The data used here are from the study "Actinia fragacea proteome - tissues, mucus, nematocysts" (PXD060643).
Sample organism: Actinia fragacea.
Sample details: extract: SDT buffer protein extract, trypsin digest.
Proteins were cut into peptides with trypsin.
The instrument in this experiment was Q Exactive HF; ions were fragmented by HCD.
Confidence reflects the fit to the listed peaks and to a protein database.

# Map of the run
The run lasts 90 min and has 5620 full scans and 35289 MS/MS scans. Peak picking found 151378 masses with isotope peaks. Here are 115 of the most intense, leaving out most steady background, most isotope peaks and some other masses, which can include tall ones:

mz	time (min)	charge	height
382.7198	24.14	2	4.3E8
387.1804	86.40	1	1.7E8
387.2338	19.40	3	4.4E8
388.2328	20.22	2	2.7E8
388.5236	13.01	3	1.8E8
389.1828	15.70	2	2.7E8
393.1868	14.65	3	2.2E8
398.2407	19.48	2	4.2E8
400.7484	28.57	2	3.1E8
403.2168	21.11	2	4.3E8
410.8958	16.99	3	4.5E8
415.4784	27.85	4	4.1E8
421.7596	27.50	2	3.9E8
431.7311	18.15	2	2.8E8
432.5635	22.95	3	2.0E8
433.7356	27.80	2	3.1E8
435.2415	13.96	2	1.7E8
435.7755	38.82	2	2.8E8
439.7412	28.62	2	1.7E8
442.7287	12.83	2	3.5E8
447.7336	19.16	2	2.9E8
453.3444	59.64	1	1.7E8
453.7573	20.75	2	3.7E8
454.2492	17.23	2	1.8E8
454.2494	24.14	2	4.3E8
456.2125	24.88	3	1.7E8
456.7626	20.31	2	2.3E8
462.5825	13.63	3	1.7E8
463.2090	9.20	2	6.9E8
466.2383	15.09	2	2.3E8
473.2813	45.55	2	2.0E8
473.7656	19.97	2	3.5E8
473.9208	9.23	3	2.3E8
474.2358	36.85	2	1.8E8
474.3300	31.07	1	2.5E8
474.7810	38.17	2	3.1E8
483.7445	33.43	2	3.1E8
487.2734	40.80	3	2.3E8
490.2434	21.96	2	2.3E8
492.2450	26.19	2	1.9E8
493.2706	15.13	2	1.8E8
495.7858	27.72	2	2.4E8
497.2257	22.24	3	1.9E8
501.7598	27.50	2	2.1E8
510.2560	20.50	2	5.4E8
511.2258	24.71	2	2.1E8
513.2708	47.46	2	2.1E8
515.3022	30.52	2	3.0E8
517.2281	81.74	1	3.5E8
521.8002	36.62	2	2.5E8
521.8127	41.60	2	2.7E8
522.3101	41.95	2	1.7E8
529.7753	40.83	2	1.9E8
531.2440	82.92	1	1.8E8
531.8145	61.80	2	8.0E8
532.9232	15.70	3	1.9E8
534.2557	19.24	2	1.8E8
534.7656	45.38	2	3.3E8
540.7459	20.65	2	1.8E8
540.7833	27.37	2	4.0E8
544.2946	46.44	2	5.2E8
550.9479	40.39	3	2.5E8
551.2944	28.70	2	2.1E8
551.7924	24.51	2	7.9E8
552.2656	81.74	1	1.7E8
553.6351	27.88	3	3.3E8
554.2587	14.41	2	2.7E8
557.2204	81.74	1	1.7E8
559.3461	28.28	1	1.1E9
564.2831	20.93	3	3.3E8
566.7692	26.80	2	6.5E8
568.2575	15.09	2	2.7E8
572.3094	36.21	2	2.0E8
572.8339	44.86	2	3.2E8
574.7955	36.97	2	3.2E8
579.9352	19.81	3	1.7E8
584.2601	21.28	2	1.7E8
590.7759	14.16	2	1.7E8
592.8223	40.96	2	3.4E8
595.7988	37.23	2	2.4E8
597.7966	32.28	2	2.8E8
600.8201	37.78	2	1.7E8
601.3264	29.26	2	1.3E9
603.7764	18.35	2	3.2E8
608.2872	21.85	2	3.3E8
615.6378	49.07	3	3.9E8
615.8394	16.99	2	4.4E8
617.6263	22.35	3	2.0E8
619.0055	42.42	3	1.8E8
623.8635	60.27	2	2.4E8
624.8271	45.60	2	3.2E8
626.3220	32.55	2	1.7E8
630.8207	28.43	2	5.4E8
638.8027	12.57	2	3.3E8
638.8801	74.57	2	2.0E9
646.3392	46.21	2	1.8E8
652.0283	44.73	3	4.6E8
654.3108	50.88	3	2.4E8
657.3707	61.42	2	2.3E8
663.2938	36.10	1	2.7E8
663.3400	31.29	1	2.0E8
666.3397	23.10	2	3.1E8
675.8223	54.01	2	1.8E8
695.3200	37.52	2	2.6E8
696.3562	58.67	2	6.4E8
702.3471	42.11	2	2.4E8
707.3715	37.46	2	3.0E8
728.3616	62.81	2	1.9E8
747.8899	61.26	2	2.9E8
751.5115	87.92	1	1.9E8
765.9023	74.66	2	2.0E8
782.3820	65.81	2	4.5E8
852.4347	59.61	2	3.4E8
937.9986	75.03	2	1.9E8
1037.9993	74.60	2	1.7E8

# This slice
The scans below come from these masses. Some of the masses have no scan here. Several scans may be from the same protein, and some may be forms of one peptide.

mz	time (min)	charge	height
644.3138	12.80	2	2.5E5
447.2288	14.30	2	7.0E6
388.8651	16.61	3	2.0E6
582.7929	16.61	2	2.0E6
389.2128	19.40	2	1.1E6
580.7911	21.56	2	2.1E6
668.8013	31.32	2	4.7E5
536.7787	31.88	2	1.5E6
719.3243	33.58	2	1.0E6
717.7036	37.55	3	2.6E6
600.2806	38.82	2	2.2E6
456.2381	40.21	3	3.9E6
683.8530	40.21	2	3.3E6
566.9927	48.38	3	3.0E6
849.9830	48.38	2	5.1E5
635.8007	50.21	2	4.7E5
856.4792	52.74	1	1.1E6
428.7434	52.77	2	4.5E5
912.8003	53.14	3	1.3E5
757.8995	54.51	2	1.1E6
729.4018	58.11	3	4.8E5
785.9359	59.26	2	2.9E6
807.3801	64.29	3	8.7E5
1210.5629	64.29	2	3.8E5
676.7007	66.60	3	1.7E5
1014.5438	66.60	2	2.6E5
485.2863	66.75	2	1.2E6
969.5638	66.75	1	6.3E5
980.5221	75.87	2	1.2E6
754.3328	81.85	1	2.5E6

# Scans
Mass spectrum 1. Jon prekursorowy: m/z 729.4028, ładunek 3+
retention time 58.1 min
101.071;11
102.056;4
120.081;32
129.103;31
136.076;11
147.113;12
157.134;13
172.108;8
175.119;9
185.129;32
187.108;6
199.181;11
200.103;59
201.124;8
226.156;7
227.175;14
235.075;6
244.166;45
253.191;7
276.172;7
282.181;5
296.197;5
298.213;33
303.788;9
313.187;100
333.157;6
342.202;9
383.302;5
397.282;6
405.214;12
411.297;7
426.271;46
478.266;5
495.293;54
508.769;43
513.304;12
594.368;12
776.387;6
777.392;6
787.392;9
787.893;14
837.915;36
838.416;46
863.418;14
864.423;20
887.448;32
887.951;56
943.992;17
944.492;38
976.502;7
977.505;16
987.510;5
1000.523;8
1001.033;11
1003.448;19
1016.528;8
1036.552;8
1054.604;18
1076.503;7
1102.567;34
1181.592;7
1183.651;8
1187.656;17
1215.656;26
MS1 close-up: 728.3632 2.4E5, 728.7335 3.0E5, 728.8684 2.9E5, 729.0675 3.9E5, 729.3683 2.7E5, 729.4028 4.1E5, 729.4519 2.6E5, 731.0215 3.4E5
Ions assigned: y1 +R 175.119, y8 1016.528, y8(2+) 508.769, y13(2+) 787.392, y14(2+) +T 837.915, y15(2+) +V 887.448, y16(2+) +L 943.992, b2 +LA 185.129, b3 +L 298.213, b4 +L 411.297, a2 157.134, a4 383.302, internal ALLV 397.282, imm. Q 101.071, imm. E 102.056, y13(2+)+i 787.893, y14(2+)+i 838.416, y15(2+)+i 887.951, y16(2+)+i 944.492
Leading candidate: LALLVTNQVTDPMREQLSR selected as M+2
Chance of being right: 90%
Competing matches: -

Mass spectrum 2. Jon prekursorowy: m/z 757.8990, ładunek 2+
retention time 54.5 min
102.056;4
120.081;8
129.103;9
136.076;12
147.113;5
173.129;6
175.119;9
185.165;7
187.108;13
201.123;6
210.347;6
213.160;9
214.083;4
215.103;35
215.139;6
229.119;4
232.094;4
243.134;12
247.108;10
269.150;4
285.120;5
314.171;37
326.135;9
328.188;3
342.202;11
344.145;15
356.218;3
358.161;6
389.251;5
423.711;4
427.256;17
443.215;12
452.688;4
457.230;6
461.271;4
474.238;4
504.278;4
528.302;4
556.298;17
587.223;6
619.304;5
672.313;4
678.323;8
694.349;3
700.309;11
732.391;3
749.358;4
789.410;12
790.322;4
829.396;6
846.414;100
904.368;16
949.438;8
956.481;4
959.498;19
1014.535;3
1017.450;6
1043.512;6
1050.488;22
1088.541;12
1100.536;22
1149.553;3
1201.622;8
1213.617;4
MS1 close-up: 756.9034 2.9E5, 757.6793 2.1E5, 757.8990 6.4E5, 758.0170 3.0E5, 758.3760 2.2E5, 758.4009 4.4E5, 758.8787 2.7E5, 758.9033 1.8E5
Ions assigned: y1 +K 147.113, y4 +SNI 461.271, y6 +GC(+57.02) 678.323, y7 +A 749.358, y8 +P 846.414, y8(2+) 423.711, y9 +I 959.498, y10 +E 1088.541, y11 +L 1201.622, b2 +DV 215.103, b3 +V 314.171, b4 +L 427.256, b5 +E 556.298, y1-18 129.103, a2 187.108, a5 528.302, internal VL-28 185.165, internal VL 213.160, internal LE-28 215.139, internal LE 243.134, internal VLE 342.202, internal LEI 356.218, internal PAGC(+57.02)SN 587.223, imm. E 102.056
Leading candidate: DVVLEIPAGC(+57.02)SNIK
Chance of being right: 99%
Competing matches: -

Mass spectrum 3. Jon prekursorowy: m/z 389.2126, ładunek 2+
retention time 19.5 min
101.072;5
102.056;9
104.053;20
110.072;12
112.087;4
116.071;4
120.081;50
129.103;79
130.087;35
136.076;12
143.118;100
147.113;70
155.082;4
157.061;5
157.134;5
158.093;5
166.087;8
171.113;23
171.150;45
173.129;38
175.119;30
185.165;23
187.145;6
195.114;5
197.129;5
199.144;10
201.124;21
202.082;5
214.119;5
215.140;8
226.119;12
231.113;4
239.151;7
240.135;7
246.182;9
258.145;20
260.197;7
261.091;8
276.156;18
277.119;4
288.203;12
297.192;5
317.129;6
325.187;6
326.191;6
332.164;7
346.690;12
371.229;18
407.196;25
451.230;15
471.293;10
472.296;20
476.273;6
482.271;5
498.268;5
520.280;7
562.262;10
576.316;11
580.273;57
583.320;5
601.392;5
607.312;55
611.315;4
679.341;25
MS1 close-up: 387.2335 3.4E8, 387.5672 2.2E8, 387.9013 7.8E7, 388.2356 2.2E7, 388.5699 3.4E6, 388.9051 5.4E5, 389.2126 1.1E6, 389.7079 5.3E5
Ions assigned: y1 +K 147.113, y2 +E 276.156, y3 +M 407.196, y4 +L 520.280, b3 +VSA 258.145, b4 +L 371.229, y1-18 129.103, y1-17 130.087, b3-18 240.135, imm. E 102.056, imm. M 104.053
Leading candidate: VSALMEK
Chance of being right: 40%
Competing matches: VASLMEK (15%)

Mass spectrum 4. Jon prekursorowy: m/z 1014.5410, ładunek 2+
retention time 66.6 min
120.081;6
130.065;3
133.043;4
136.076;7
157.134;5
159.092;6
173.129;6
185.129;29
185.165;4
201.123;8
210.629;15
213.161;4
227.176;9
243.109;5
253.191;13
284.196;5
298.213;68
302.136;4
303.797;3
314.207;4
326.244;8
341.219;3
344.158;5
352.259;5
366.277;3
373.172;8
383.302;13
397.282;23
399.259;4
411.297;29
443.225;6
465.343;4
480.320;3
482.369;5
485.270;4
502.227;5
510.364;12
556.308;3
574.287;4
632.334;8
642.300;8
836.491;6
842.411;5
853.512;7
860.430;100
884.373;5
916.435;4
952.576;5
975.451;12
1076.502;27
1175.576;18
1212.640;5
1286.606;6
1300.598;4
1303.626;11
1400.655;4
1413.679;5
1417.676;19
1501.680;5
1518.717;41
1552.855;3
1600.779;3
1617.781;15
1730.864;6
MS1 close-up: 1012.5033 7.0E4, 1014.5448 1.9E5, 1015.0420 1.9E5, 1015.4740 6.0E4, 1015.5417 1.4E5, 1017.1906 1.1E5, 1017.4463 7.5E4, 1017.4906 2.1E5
Ions assigned: y5 632.334, y7 +PM 860.430, y8 +D 975.451, y9 +T 1076.502, y10 +V 1175.576, y11 +Q 1303.626, y12 +N 1417.676, y13 +T 1518.717, y14 +V 1617.781, y15 +L 1730.864, b2 +LA 185.129, b3 +L 298.213, b4 +L 411.297, b5 +V 510.364, b8 +TNQ 853.512, b9 +V 952.576, b14 1552.855, y2-18 201.123, y7-18 842.411, y11-17 1286.606, y12-17 1400.655, y13-17 1501.680, y14-17 1600.779, b8-17 836.491, a2 157.134, a4 383.302, a5 482.369, internal LV-28 185.165, internal LV 213.161, internal LL 227.176, internal NQ 243.109, internal LVT 314.207, internal LLV 326.244, internal TNQ 344.158, internal ALLV 397.282, internal VTNQ 443.225, internal PMREQ 642.300
Leading candidate: LALLVTNQVTDPMREQLS
Chance of being right: 99%
Competing matches: -

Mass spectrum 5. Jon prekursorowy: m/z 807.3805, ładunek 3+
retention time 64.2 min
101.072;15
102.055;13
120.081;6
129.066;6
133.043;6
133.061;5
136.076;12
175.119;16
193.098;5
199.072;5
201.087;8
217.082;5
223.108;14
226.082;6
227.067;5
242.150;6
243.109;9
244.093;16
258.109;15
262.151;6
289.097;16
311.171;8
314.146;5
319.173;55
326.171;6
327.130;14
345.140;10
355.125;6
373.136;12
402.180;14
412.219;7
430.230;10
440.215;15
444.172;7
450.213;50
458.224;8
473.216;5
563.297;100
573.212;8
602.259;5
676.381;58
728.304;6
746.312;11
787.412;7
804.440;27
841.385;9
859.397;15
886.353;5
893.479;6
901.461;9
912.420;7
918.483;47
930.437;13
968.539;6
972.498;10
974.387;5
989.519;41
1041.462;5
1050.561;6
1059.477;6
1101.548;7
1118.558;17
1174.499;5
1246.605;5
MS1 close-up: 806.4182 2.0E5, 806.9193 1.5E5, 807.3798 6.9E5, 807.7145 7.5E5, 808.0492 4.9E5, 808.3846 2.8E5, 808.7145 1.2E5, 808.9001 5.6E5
Ions assigned: y1 +R 175.119, y2 +S 262.151, y3 +G 319.173, y4 +M 450.213, y5 +L 563.297, y6 +I 676.381, y7 +Q 804.440, y8 +N 918.483, y9 +A 989.519, y10 +E 1118.558, b2 +AG 129.066, b3 +E 258.109, b4 +S 345.140, b5 +I 458.224, b7 +C(+57.02)Q 746.312, b8 +L 859.397, b9 +A 930.437, b10 +E 1059.477, b11 +D 1174.499, y7-17 787.412, y8-17 901.461, y9-17 972.498, b4-18 327.130, b5-18 440.215, b7-18 728.304, b8-18 841.385, b9-18 912.420, b10-18 1041.462, a2 101.072, a5 430.230, internal ES-18 199.072, internal AE 201.087, internal ES 217.082, internal QL 242.150, internal NQ 243.109, internal DQ 244.093, internal C(+57.02)Q 289.097, internal ANQ 314.146, internal EDQ-18 355.125, internal EDQ 373.136, internal IC(+57.02)Q 402.180, internal AEDQ 444.172, internal C(+57.02)QLA 473.216, imm. E 102.055, imm. C(cam) 133.043
Leading candidate: AGESIC(+57.02)QLAEDQEANQILMGSR
Chance of being right: 99%
Competing matches: -

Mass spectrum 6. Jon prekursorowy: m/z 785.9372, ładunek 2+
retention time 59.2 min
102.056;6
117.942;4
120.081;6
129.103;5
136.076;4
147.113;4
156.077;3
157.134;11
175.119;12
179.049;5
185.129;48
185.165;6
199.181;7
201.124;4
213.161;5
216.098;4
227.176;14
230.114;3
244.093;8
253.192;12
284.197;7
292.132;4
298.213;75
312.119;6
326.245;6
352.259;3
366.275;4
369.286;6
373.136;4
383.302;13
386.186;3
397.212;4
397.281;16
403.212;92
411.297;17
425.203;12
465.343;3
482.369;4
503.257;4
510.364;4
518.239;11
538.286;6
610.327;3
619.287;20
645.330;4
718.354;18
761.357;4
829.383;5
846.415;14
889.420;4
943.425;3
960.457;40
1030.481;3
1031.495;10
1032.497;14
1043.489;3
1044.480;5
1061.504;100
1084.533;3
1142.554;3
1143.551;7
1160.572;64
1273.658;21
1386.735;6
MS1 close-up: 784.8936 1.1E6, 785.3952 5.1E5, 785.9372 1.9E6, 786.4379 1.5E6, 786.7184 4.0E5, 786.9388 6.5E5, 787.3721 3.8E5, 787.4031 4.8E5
Against scan 4, this peptide measures about 457.21 Da lighter. Shared peaks include that scan's b2, b3, b4 and b5. Moved by the same mass: scan 4's y7 to 403.212 (y3 here), y8 to 518.239 (y4 here), y9 to 619.287 (y5 here), y10 to 718.354 (y6 here), y11 to 846.415 (y7 here).
Ions assigned: y1 +R 175.119, y3 +PM 403.212, y4 +D 518.239, y5 +T 619.287, y6 +V 718.354, y7 +Q 846.415, y8 +N 960.457, y9 +T 1061.504, y10 +V 1160.572, y11 +L 1273.658, y12 +L 1386.735, b2 +LA 185.129, b3 +L 298.213, b4 +L 411.297, b5 +V 510.364, y3-17 386.186, y7-17 829.383, y8-17 943.425, y9-18 1043.489, y9-17 1044.480, y10-18 1142.554, y10-17 1143.551, a2 157.134, a4 383.302, a5 482.369, internal LV-28 185.165, internal LL-28 199.181, internal VT 201.124, internal LV 213.161, internal TN 216.098, internal LL 227.176, internal LLV 326.245, internal ALLV 397.281
Leading candidate: LALLVTNQVTDPMR
Chance of being right: 99%
Competing matches: -

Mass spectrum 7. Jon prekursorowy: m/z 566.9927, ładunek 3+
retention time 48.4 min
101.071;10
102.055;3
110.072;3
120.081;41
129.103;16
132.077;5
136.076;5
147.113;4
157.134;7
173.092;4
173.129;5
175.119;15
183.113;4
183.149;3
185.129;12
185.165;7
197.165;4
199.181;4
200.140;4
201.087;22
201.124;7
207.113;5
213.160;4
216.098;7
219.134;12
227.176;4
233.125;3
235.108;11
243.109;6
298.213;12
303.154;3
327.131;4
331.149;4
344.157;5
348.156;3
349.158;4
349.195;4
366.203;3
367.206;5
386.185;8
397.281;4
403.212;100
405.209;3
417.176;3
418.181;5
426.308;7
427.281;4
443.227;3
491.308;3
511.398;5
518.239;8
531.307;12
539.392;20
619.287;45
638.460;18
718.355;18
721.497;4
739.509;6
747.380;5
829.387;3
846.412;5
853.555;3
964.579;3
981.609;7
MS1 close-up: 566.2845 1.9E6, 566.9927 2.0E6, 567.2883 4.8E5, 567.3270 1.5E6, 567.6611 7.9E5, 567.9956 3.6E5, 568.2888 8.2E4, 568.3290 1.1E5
Relative to scan 6, the neutral mass is about 128.10 Da heavier. The peaks in common include that scan's y1, y3, y4, y5, y6 and y7. Shifted by that mass: scan 6's b3 to 426.308 (b4 here), b4 to 539.392 (b5 here), b5 to 638.460 (b6 here).
Ions assigned: y1 +R 175.119, y3 +PM 403.212, y4 +D 518.239, y5 +T 619.287, y6 +V 718.355, y7 +Q 846.412, b4 426.308, b5 +L 539.392, b6 +V 638.460, b7 +T 739.509, b8 +N 853.555, b8(2+) 427.281, b9 +Q 981.609, b9(2+) 491.308, y3-17 386.185, y7-17 829.387, b7-18 721.497, b9-17 964.579, a5 511.398, internal LA-28 157.134, internal VT-28 173.129, internal VT-18 183.113, internal LA 185.129, internal LV-28 185.165, internal LL-28 199.181, internal VT 201.124, internal LV 213.160, internal TN 216.098, internal LL 227.176, internal NQ 243.109, internal LAL 298.213, internal TNQ 344.157, internal ALLV 397.281, internal VTNQ 443.227, imm. Q 101.071
Leading candidate: KLALLVTNQVTDPMR
Chance of being right: 98%
Competing matches: -

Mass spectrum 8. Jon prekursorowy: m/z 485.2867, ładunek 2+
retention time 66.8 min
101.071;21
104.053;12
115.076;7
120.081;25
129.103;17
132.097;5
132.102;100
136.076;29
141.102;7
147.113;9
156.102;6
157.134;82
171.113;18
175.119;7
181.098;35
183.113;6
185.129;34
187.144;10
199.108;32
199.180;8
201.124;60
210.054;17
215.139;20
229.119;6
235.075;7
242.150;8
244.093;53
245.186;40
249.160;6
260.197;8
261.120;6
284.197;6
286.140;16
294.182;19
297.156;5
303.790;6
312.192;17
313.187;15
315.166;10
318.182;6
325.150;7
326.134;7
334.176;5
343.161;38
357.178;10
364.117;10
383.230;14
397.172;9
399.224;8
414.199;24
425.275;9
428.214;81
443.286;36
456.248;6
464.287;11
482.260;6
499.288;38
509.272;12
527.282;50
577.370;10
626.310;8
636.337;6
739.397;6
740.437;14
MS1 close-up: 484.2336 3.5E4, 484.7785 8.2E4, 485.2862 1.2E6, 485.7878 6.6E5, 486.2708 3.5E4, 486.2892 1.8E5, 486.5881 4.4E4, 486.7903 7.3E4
Ions assigned: y1 +I 132.102, y2 +L 245.186, y4 +PT 443.286, b2 +AI 185.129, b3 +Q 313.187, b4 +D 428.214, b5 +V 527.282, y4-18 425.275, b5-18 509.272, a2 157.134, a5 499.288, internal PTL-18 294.182, internal PTL 312.192, internal QDV 343.161, internal IQD 357.178, internal IQDV 456.248, imm. Q 101.071
Leading candidate: AIQDVPTLI
Chance of being right: 99%
Competing matches: -

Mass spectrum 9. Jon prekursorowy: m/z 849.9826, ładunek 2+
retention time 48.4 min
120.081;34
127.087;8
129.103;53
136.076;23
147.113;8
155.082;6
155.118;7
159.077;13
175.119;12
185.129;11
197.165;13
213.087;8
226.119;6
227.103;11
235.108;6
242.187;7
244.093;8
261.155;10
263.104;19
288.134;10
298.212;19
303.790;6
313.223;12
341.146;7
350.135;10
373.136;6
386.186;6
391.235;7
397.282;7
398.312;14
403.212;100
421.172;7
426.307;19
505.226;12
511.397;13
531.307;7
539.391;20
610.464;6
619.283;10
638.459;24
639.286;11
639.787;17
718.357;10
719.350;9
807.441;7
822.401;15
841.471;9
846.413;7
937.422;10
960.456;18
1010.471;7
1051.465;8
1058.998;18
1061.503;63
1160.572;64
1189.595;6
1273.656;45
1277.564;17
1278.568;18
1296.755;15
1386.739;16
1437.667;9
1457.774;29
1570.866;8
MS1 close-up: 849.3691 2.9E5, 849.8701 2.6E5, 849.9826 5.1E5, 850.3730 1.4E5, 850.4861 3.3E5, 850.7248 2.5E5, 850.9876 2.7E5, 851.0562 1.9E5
The same neutral mass as scan 7, at another charge and at about the same time. The peaks in common include that scan's b4, b5, b6, y1, y3, y5, y6 and y7.
Ions assigned: y1 +R 175.119, y3 +PM 403.212, y5 +TD 619.283, y6 +V 718.357, y7 +Q 846.413, y8 +N 960.456, y9 +T 1061.503, y10 +V 1160.572, y11 +L 1273.656, y12 +L 1386.739, y13 +A 1457.774, y14 +L 1570.866, b2 +KL 242.187, b3 +A 313.223, b4 +L 426.307, b5 +L 539.391, b6 +V 638.459, b12 1296.755, y3-17 386.186, a4 398.312, a5 511.397, a6 610.464, precursor-17(2+) 841.471, internal LA 185.129, internal DP 213.087, internal LAL 298.212, internal ALLV 397.282
Leading candidate: KLALLVTNQVTDPMR
Chance of being right: 99%
Competing matches: -

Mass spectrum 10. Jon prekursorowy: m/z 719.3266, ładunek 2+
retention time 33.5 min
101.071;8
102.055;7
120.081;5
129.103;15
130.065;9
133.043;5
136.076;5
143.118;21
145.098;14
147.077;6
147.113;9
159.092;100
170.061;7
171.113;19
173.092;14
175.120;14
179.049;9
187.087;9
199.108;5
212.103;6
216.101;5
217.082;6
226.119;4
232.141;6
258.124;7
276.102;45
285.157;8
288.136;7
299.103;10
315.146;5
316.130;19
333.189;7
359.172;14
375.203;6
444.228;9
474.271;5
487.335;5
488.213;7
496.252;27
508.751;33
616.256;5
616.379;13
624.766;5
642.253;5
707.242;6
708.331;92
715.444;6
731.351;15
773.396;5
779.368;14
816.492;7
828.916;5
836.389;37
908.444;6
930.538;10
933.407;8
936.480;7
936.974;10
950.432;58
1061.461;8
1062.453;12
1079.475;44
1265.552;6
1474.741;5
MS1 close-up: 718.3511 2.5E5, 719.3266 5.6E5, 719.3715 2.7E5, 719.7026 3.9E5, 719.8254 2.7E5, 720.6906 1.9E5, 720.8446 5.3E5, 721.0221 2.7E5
Ions assigned: y1 +R 175.120, y2 +G 232.141, y3 +T 333.189, y4 +Y 496.252, y6 +PD 708.331, y7 +A 779.368, y8 +G 836.389, y9 +N 950.432, y10 +E 1079.475, y11 +W 1265.552, b2 +TA 173.092, b3 +W 359.172, b4 +E 488.213, y9-17 933.407, y10-18 1061.461, y10-17 1062.453, y11-17(2+) 624.766, b6-17 642.253, a2 145.098, internal GAP 226.119, internal AW 258.124, internal WE-28 288.136, internal WE 316.130, imm. E 102.055, imm. Y 136.076, imm. W 159.092
Leading candidate: TAWENGAPDYTGR
Chance of being right: 99%
Competing matches: -

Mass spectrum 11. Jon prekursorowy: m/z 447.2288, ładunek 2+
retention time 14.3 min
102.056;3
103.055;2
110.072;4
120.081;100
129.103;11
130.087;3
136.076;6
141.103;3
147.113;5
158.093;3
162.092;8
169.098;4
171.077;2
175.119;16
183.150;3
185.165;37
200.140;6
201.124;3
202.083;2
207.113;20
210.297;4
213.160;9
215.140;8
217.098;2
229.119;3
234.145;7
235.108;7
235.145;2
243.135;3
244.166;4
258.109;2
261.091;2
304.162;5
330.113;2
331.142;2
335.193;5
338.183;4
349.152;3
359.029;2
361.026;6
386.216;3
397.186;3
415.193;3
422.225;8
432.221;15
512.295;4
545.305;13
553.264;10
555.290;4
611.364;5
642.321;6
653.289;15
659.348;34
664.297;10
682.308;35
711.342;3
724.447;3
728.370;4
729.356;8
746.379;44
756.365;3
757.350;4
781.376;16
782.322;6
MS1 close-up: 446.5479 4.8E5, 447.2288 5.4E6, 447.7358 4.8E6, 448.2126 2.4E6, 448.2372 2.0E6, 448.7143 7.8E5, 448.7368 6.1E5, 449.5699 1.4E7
Ions assigned: y1 +R 175.119, y2 +E 304.162, y3 +Q 432.221, y4 +I 545.305, y5 +N 659.348, y6 +S 746.379, b2 +FS 235.108, b3 +N 349.152, y1-17 158.093, y3-17 415.193, y5-17 642.321, y6-18 728.370, y6-17 729.356, b2-18 217.098, b3-18 331.142, a2 207.113, internal SN 202.083, internal QE 258.109, imm. E 102.056, imm. F 120.081
Leading candidate: FSNIQER
Chance of being right: 99%
Competing matches: -

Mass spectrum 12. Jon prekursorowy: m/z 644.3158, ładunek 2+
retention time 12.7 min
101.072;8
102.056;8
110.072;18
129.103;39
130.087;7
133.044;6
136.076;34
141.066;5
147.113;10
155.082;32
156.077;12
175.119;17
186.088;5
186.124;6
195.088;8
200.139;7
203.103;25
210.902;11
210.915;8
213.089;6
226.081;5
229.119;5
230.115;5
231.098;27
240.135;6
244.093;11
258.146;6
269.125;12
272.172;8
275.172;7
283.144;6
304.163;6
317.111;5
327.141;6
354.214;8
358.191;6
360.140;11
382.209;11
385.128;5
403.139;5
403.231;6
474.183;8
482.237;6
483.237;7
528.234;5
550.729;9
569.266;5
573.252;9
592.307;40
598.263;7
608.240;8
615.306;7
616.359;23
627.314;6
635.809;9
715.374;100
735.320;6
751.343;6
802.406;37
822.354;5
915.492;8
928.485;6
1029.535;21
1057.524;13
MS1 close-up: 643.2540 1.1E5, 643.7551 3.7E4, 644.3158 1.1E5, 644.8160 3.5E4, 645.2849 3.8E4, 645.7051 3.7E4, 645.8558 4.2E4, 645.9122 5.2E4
Ions assigned: y1 +K 147.113, y2 +Q 275.172, y4 +GA 403.231, y7 +PNT 715.374, y7(2+) 358.191, y9 +NV 928.485, y10 +E 1057.524, b2 +TE 231.098, b3 +E 360.140, b4 +N 474.183, b5 +V 573.252, y1-18 129.103, y1-17 130.087, y2-17 258.146, b2-18 213.089, a2 203.103, internal TGA 230.115, internal PNTGAQ 569.266, imm. Q 101.072, imm. E 102.056
Leading candidate: TEENVPNTGAQK
Chance of being right: 99%
Competing matches: -

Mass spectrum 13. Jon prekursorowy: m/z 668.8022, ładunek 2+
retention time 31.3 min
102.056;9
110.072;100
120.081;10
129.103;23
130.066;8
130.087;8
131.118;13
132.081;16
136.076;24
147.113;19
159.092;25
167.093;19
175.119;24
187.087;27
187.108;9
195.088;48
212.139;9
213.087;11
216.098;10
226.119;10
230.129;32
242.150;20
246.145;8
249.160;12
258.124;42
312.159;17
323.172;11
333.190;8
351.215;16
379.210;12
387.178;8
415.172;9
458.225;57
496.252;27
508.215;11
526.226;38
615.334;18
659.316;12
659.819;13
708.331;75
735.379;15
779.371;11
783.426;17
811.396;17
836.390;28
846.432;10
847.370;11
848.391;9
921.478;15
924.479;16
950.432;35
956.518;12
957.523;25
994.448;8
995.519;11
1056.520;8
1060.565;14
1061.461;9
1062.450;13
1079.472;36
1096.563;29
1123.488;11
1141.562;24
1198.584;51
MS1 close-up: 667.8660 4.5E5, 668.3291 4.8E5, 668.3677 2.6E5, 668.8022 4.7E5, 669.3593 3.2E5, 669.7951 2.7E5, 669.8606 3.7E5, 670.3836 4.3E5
Against scan 10, the neutral mass is about 101.05 Da lighter. The peaks in common include that scan's y1, y3, y4, y6, y7, y8, y9 and y10. Moved by the same mass: scan 10's b3 to 258.124 (b2 here).
Ions assigned: y1 +R 175.119, y3 +TG 333.190, y4 +Y 496.252, y6 +PD 708.331, y7 +A 779.371, y8 +G 836.390, y9 +N 950.432, y10 +E 1079.472, b2 +AW 258.124, y10-18 1061.461, y10-17 1062.450, a2 230.129, internal GAP 226.119, imm. E 102.056, imm. Y 136.076, imm. W 159.092
Leading candidate: AWENGAPDYTGR
Chance of being right: 99%
Competing matches: -

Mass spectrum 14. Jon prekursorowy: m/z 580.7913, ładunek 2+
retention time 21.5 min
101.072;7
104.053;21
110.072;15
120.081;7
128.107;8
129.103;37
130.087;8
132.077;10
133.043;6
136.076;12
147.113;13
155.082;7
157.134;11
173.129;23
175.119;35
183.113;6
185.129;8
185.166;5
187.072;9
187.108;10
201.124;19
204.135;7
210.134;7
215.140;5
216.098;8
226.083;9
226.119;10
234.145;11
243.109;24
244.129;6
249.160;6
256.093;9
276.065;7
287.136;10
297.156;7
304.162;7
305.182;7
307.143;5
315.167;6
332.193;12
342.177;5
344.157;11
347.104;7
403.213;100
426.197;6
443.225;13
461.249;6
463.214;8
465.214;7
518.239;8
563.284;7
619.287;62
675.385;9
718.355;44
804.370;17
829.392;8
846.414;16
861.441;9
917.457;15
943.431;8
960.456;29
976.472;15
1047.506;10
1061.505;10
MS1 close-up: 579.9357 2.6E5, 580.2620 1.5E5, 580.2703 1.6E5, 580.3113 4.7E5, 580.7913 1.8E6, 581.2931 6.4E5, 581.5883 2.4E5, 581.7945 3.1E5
Against scan 6, the neutral mass is about 410.29 Da lighter. Shared peaks include scan 6's y1, y3, y4, y5, y6, y7, y8 and y9.
Ions assigned: y1 +R 175.119, y3 +PM 403.213, y4 +D 518.239, y5 +T 619.287, y6 +V 718.355, y7 +Q 846.414, y8 +N 960.456, y9 +T 1061.505, b2 +VT 201.124, b3 +N 315.167, b4 +Q 443.225, y7-17 829.392, y8-17 943.431, b2-18 183.113, b3-18 297.156, b4-17 426.197, a2 173.129, internal TN 216.098, internal NQ 243.109, internal NQV 342.177, internal TNQ 344.157, imm. Q 101.072, imm. M 104.053
Leading candidate: VTNQVTDPMR
Chance of being right: 99%
Competing matches: -

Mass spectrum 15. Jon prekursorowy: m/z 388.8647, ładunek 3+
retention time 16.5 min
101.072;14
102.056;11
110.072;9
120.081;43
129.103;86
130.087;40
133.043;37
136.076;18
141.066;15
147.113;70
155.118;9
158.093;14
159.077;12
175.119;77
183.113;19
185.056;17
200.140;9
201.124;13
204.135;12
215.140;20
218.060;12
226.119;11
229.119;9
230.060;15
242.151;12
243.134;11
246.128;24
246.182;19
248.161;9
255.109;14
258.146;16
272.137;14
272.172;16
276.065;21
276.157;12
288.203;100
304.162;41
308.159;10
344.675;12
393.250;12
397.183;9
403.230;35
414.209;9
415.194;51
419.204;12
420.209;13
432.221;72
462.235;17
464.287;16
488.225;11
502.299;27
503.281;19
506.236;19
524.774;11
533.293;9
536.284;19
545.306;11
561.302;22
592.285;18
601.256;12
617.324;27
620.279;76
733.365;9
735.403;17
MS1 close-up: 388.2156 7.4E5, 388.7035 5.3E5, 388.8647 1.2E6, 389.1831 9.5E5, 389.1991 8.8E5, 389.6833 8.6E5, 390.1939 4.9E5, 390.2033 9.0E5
Relative to scan 11, this peptide measures about 271.13 Da heavier. Recurring here: that scan's y1, y2, y3 and y4. Shifted by that mass: scan 11's b2 to 506.236 (b4 here), b3 to 620.279 (b5 here).
Ions assigned: y1 +R 175.119, y2 +E 304.162, y3 +Q 432.221, y4 +I 545.306, b2 +DR 272.137, b3 +F 419.204, b4 +S 506.236, b5 +N 620.279, b6 +I 733.365, y1-17 158.093, y3-18 414.209, y3-17 415.194, b2-17 255.109, b4-18 488.225, a5 592.285, internal FSNI 462.235, imm. Q 101.072, imm. E 102.056, imm. F 120.081
Leading candidate: DRFSNIQER
Chance of being right: 99%
Competing matches: -

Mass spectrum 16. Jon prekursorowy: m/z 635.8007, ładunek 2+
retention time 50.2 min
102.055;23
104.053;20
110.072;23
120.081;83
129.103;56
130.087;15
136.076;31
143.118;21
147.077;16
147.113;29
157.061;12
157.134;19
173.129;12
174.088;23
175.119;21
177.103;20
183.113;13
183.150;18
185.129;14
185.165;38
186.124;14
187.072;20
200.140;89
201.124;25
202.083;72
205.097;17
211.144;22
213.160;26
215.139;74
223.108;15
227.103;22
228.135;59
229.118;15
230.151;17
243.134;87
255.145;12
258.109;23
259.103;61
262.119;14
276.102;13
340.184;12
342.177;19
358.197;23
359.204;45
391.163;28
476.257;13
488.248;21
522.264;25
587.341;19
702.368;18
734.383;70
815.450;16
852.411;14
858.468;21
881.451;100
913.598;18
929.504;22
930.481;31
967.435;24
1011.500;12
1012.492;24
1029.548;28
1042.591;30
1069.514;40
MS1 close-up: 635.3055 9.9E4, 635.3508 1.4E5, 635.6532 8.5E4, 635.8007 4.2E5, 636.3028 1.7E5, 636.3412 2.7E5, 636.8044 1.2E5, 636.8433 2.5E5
Ions assigned: y1 +R 175.119, y3 +PS 359.204, y4 +E 488.248, y6 +VF 734.383, y7 +F 881.451, y8 +M 1012.492, y9 +G 1069.514, b2 +NS 202.083, b3 +G 259.103, y3-17 342.177, a2 174.088, internal SGM 276.102, imm. E 102.055, imm. M 104.053, imm. F 120.081
Leading candidate: NSGMFVFEPSR
Chance of being right: 99%
Competing matches: -

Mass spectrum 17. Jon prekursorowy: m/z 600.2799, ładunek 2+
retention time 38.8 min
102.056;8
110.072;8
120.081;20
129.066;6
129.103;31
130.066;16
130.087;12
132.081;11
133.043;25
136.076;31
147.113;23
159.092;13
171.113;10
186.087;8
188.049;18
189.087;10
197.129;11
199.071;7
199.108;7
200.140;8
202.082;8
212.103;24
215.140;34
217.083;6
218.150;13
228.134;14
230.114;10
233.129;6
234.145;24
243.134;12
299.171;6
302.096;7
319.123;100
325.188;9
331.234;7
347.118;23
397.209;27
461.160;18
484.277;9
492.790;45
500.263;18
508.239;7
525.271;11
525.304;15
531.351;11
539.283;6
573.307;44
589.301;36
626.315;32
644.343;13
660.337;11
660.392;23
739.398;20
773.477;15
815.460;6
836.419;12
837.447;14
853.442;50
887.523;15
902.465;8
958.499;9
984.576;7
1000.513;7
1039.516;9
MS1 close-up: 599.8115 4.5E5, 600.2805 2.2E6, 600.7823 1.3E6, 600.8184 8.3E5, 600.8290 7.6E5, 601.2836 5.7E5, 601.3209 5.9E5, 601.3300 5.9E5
Ions assigned: y1 +K 147.113, y2 +S 234.145, y3 +Y 397.209, y4 +Q 525.271, y5 +T 626.315, y6 +L 739.398, y7 +N 853.442, y8 +W 1039.516, b2 +C(+57.02)W 347.118, b3 +N 461.160, y1-18 129.103, y1-17 130.087, y4-17 508.239, y7-17 836.419, a1 133.043, a2 319.123, internal LT-18 197.129, internal NL-28 200.140, internal TQ-18 212.103, internal LT 215.140, internal NL 228.134, internal TQ 230.114, imm. Y 136.076, imm. W 159.092
Leading candidate: C(+57.02)WNLTQYSK
Chance of being right: 99%
Competing matches: -

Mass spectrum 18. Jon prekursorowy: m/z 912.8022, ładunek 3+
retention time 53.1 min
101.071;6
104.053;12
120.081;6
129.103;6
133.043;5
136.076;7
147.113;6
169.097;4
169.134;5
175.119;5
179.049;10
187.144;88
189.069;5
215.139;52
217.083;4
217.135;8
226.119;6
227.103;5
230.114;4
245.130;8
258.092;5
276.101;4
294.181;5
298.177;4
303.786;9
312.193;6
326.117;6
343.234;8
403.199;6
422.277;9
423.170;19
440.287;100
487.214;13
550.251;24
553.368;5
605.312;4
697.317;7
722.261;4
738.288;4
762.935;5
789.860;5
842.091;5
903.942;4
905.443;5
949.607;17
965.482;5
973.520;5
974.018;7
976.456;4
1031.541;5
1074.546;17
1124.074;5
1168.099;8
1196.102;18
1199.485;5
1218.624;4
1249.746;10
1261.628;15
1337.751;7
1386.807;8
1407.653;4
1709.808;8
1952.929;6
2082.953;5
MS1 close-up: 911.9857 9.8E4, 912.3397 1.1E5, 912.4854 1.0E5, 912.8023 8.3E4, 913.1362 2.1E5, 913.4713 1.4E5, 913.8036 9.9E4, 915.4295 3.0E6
Ions assigned: y1 +K 147.113, y3 +PV 343.234, y4 +P 440.287, y5 +I 553.368, y9 949.607, y12 +SNV 1249.746, y13 +H 1386.807, y17(2+) 973.520, y19(2+) +SD 1074.546, y20(2+) +V 1124.074, y22(2+) +GS 1196.102, y23(2+) +M 1261.628, b2 +TL 215.139, b4 +MG 403.199, y1-18 129.103, y4-18 422.277, a2 187.144, internal MG 189.069, internal LM-28 217.135, internal LM 245.130, internal MGS-18 258.092, internal MGS 276.101, internal PPV 294.181, internal PVT 298.177, internal YC(+57.02)V 423.170, imm. M 104.053, imm. C(cam) 133.043, imm. Y 136.076, y17(2+)+i 974.018
Leading candidate: TLMGSVSDYC(+57.02)VHHSNVPVTVIPPVK
Chance of being right: 99%
Competing matches: -

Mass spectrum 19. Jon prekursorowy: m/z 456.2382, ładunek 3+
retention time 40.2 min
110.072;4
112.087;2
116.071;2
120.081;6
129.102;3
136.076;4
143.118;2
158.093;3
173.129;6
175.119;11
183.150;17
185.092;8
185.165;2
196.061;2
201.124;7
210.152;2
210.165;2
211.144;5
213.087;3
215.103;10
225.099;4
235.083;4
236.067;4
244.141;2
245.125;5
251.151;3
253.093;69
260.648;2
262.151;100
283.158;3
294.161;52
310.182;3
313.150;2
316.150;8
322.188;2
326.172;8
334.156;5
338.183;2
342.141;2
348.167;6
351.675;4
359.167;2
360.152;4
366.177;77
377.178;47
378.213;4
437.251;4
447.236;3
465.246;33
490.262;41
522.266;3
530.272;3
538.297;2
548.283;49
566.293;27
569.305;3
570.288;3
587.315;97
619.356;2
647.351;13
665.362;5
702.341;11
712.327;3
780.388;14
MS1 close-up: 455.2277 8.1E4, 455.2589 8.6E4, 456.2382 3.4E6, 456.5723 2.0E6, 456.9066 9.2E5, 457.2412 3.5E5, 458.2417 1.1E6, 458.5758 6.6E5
Ions assigned: y1 +R 175.119, y2 +S 262.151, y3 +D 377.178, y4 +L 490.262, y5 +P 587.315, y5(2+) 294.161, y6 +D 702.341, y6(2+) 351.675, b2 +DH 253.093, b3 +L 366.177, b4 +V 465.246, b5 +T 566.293, b6 +V 665.362, b7 +D 780.388, y1-17 158.093, y2-18 244.141, y2-17 245.125, y3-18 359.167, y3-17 360.152, y5-18 569.305, y5-17 570.288, b2-18 235.083, b3-18 348.167, b4-18 447.236, b5-18 548.283, b6-18 647.351, a2 225.099, a3 338.183, a4 437.251, a5 538.297, internal VT-28 173.129, internal PL-28 183.150, internal DP-28 185.092, internal VT 201.124, internal PL 211.144, internal DP 213.087, internal VD 215.103, internal HL 251.151, internal TVD 316.150, internal DPL 326.172, imm. H 110.072, imm. R-17 112.087
Leading candidate: DHLVTVDPLDSR
Chance of being right: 99%
Competing matches: -

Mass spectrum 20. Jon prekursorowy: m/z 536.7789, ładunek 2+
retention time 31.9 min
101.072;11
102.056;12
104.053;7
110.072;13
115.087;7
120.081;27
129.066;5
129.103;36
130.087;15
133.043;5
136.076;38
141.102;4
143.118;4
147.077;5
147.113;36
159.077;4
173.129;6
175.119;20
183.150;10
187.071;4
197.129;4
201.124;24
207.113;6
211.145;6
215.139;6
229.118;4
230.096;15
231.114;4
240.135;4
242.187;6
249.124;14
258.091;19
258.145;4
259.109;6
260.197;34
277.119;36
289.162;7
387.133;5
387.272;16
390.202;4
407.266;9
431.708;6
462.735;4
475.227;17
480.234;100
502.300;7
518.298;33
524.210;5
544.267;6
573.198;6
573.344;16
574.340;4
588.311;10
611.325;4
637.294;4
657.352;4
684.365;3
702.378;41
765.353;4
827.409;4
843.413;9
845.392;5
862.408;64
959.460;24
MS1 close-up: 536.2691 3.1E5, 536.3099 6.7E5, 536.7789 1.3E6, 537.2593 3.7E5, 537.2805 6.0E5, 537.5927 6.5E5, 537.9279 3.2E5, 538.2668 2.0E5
Ions assigned: y1 +R 175.119, y3 +VI 387.272, y4 +D 502.300, y6 +EA 702.378, y7 +C(+57.02) 862.408, y7(2+) 431.708, y8 +P 959.460, y8(2+) 480.234, b2 +IP 211.145, y6-18 684.365, y7-17 845.392, a2 183.150, internal PC(+57.02)E 387.133, internal PC(+57.02)EAD 573.198, imm. E 102.056, imm. C(cam) 133.043
Leading candidate: IPC(+57.02)EADVIR
Chance of being right: 99%
Competing matches: -

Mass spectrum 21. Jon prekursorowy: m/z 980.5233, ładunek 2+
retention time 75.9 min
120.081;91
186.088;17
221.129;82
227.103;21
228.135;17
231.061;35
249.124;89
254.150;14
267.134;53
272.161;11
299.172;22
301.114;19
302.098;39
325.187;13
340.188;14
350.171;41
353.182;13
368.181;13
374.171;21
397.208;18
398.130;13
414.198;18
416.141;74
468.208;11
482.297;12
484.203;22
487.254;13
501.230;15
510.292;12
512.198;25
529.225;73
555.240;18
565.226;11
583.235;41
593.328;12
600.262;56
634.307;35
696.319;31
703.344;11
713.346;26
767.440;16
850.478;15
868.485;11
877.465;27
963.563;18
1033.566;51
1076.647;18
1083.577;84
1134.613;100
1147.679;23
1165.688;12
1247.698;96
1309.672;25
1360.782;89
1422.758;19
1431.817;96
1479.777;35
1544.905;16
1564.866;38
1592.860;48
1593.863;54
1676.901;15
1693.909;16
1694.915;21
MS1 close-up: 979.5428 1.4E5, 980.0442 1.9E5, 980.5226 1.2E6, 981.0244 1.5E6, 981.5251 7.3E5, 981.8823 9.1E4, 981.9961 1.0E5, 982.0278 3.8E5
Ions assigned: y2 +FT 267.134, y3 +T 368.181, y8 877.465, y9 +R 1033.566, y10 +T 1134.613, y11 +L 1247.698, y12 +L 1360.782, y13 +A 1431.817, y14 +L 1544.905, b2 +DD 231.061, b3 +A 302.098, b4 +N 416.141, b5 +L 529.225, b6 +A 600.262, b7 +L 713.346, b10 +LTR 1083.577, b12 +PE 1309.672, b13 +L 1422.758, b14 +G 1479.777, b15 +I 1592.860, b16 +T 1693.909, y2-18 249.124, y3-18 350.171, b4-18 398.130, b5-17 512.198, b6-17 583.235, b7-17 696.319, a5 501.230, a15 1564.866, internal AN 186.088, internal PE 227.103, internal NL 228.135, internal GIT-18 254.150, internal GIT 272.161, internal ANL 299.172, internal DAN 301.114, internal PEL 340.188, internal PELG 397.208, internal DANL 414.198, internal PELGI 510.292, imm. F 120.081, b15+i 1593.863, b16+i 1694.915
Leading candidate: DDANLALLTRPELGITFT
Chance of being right: 99%
Competing matches: -

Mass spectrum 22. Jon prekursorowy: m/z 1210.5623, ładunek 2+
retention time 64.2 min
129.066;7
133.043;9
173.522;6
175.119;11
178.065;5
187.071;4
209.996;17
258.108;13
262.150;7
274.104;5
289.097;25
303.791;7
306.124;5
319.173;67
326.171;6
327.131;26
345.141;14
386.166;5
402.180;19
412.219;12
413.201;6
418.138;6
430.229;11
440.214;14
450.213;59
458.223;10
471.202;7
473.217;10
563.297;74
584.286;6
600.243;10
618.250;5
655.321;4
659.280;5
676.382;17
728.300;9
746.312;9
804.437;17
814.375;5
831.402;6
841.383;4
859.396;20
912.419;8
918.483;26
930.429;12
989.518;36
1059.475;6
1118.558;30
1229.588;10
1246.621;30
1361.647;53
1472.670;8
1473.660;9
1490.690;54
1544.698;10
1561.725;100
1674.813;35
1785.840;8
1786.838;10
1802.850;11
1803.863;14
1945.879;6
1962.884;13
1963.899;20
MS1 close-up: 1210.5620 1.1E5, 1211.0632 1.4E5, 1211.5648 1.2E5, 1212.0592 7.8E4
The same neutral mass as scan 5, at another charge and at about the same time. Recurring here: scan 5's y3, y4, y5, y6, y7, y8, y9 and y10.
Ions assigned: y1 +R 175.119, y2 +S 262.150, y3 +G 319.173, y4 +M 450.213, y5 +L 563.297, y6 +I 676.382, y7 +Q 804.437, y8 +N 918.483, y9 +A 989.518, y10 +E 1118.558, y11 +Q 1246.621, y12 +D 1361.647, y13 +E 1490.690, y14 +A 1561.725, y15 +L 1674.813, y16 +Q 1802.850, y17 +C(+57.02) 1962.884, b2 +AG 129.066, b3 +E 258.108, b4 +S 345.141, b5 +I 458.223, b6 +C(+57.02) 618.250, b7 +Q 746.312, b8 +L 859.396, b9 +A 930.429, b10 +E 1059.475, y11-17 1229.588, y13-18 1472.670, y13-17 1473.660, y14-17 1544.698, y16-17 1785.840, y17-17 1945.879, b4-18 327.131, b5-18 440.214, b6-18 600.243, b7-18 728.300, b8-18 841.383, b9-18 912.419, a5 430.229, a8 831.402, internal GE 187.071, internal GES 274.104, internal C(+57.02)Q 289.097, internal IC(+57.02)Q 402.180, internal C(+57.02)QLA 473.217, imm. C(cam) 133.043, y16-17+i 1786.838, y16+i 1803.863, y17+i 1963.899
Leading candidate: AGESIC(+57.02)QLAEDQEANQILMGSR
Chance of being right: 99%
Competing matches: -

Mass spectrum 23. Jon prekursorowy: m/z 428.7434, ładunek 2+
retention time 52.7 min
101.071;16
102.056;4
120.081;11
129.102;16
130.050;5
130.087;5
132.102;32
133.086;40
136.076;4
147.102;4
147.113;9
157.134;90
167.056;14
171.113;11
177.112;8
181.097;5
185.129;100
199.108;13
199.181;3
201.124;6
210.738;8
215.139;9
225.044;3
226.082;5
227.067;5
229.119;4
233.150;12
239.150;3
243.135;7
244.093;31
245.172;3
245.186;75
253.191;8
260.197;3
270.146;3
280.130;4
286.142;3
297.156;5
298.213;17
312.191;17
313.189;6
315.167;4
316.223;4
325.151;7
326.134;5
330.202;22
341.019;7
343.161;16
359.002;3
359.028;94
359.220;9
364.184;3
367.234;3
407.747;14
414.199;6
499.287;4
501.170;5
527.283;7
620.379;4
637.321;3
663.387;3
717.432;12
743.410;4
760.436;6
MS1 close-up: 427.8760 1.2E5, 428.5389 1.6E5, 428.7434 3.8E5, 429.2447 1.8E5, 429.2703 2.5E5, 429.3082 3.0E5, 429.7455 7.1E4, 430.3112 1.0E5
Against scan 8, this peptide measures about 113.09 Da lighter. Shared peaks include scan 8's b2, b3, b5 and y1. Moved by the same mass: that scan's y4 to 330.202 (y3 here).
Ions assigned: y1 +L 132.102, y2 +T 233.150, y3 +P 330.202, b2 +AI 185.129, b3 +Q 313.189, b5 +DV 527.283, y2-18 215.139, y3-18 312.191, a2 157.134, a5 499.287, internal QDV 343.161, imm. Q 101.071
Leading candidate: AIQDVPTL
Chance of being right: 95%
Competing matches: -

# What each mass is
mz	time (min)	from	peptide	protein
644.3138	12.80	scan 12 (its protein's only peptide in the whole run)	TEENVPNTGAQK	Protein transport protein sec16 (A0A6P8IVR8) (rests on one peptide)
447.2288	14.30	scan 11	FSNIQER	glycogenin glucosyltransferase (A0A6P8HJB6)
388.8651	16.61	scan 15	DRFSNIQER	glycogenin glucosyltransferase (A0A6P8HJB6)
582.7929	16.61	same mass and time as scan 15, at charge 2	DRFSNIQER	glycogenin glucosyltransferase (A0A6P8HJB6)
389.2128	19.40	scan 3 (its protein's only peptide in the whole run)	VSALMEK (only a guess)	Charged multivesicular body protein 1b-like isoform X1 (A0A6P8J3Q8), if the peptide is right (rests on one peptide)
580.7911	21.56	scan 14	VTNQVTDPMR	glycogenin glucosyltransferase (A0A6P8HJB6)
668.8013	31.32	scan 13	AWENGAPDYTGR	glycogenin glucosyltransferase (A0A6P8HJB6)
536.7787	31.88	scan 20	IPC(+57.02)EADVIR	Guanylate-binding protein 2-like (A0A6P8JF70)
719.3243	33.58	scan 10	TAWENGAPDYTGR	glycogenin glucosyltransferase (A0A6P8HJB6)
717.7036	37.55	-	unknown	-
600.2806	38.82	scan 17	C(+57.02)WNLTQYSK	glycogenin glucosyltransferase (A0A6P8HJB6)
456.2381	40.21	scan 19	DHLVTVDPLDSR	glycogenin glucosyltransferase (A0A6P8HJB6)
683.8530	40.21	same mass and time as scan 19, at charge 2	DHLVTVDPLDSR	glycogenin glucosyltransferase (A0A6P8HJB6)
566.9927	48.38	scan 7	KLALLVTNQVTDPMR	glycogenin glucosyltransferase (A0A6P8HJB6)
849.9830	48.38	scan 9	KLALLVTNQVTDPMR	glycogenin glucosyltransferase (A0A6P8HJB6)
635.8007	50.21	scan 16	NSGMFVFEPSR	glycogenin glucosyltransferase (A0A6P8HJB6)
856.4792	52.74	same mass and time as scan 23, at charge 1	AIQDVPTL	glycogenin glucosyltransferase (A0A6P8HJB6)
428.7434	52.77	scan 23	AIQDVPTL	glycogenin glucosyltransferase (A0A6P8HJB6)
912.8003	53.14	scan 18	TLMGSVSDYC(+57.02)VHHSNVPVTVIPPVK	Universal stress protein A-like protein (A0A6P8ITR2)
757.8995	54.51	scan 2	DVVLEIPAGC(+57.02)SNIK	Guanylate-binding protein 2-like (A0A6P8JF70)
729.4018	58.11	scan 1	LALLVTNQVTDPMREQLSR selected as M+2	glycogenin glucosyltransferase (A0A6P8HJB6)
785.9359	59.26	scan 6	LALLVTNQVTDPMR	glycogenin glucosyltransferase (A0A6P8HJB6)
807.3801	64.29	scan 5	AGESIC(+57.02)QLAEDQEANQILMGSR	Universal stress protein A-like protein (A0A6P8ITR2)
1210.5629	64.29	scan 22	AGESIC(+57.02)QLAEDQEANQILMGSR	Universal stress protein A-like protein (A0A6P8ITR2)
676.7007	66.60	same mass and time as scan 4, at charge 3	LALLVTNQVTDPMREQLS	glycogenin glucosyltransferase (A0A6P8HJB6)
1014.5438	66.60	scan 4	LALLVTNQVTDPMREQLS	glycogenin glucosyltransferase (A0A6P8HJB6)
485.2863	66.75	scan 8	AIQDVPTLI	glycogenin glucosyltransferase (A0A6P8HJB6)
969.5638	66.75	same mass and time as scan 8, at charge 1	AIQDVPTLI	glycogenin glucosyltransferase (A0A6P8HJB6)
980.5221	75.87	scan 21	DDANLALLTRPELGITFT	glycogenin glucosyltransferase (A0A6P8HJB6)
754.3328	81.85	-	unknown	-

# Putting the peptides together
- Scans 1, 4, 6, 7, 8, 9, 10, 11, 13, 14, 15, 16, 17, 19, 21 and 23: 15 peptides of glycogenin glucosyltransferase (LOC116291870, A0A6P8HJB6, Actinia tenebrosa). These scans cover residues 39-58, 61-90, 94-102, 138-148, 405-426 and 438-446 of its 446 residues.
- Scans 2 and 20: 2 peptides of Guanylate-binding protein 2-like (LOC116308679, A0A6P8JF70, Actinia tenebrosa). These scans cover residues 202-215 and 366-374 of its 648 residues.
- Scans 5, 18 and 22: 2 peptides of Universal stress protein A-like protein (LOC116304095, A0A6P8ITR2, Actinia tenebrosa). These scans cover residues 100-121 and 129-153 of its 155 residues.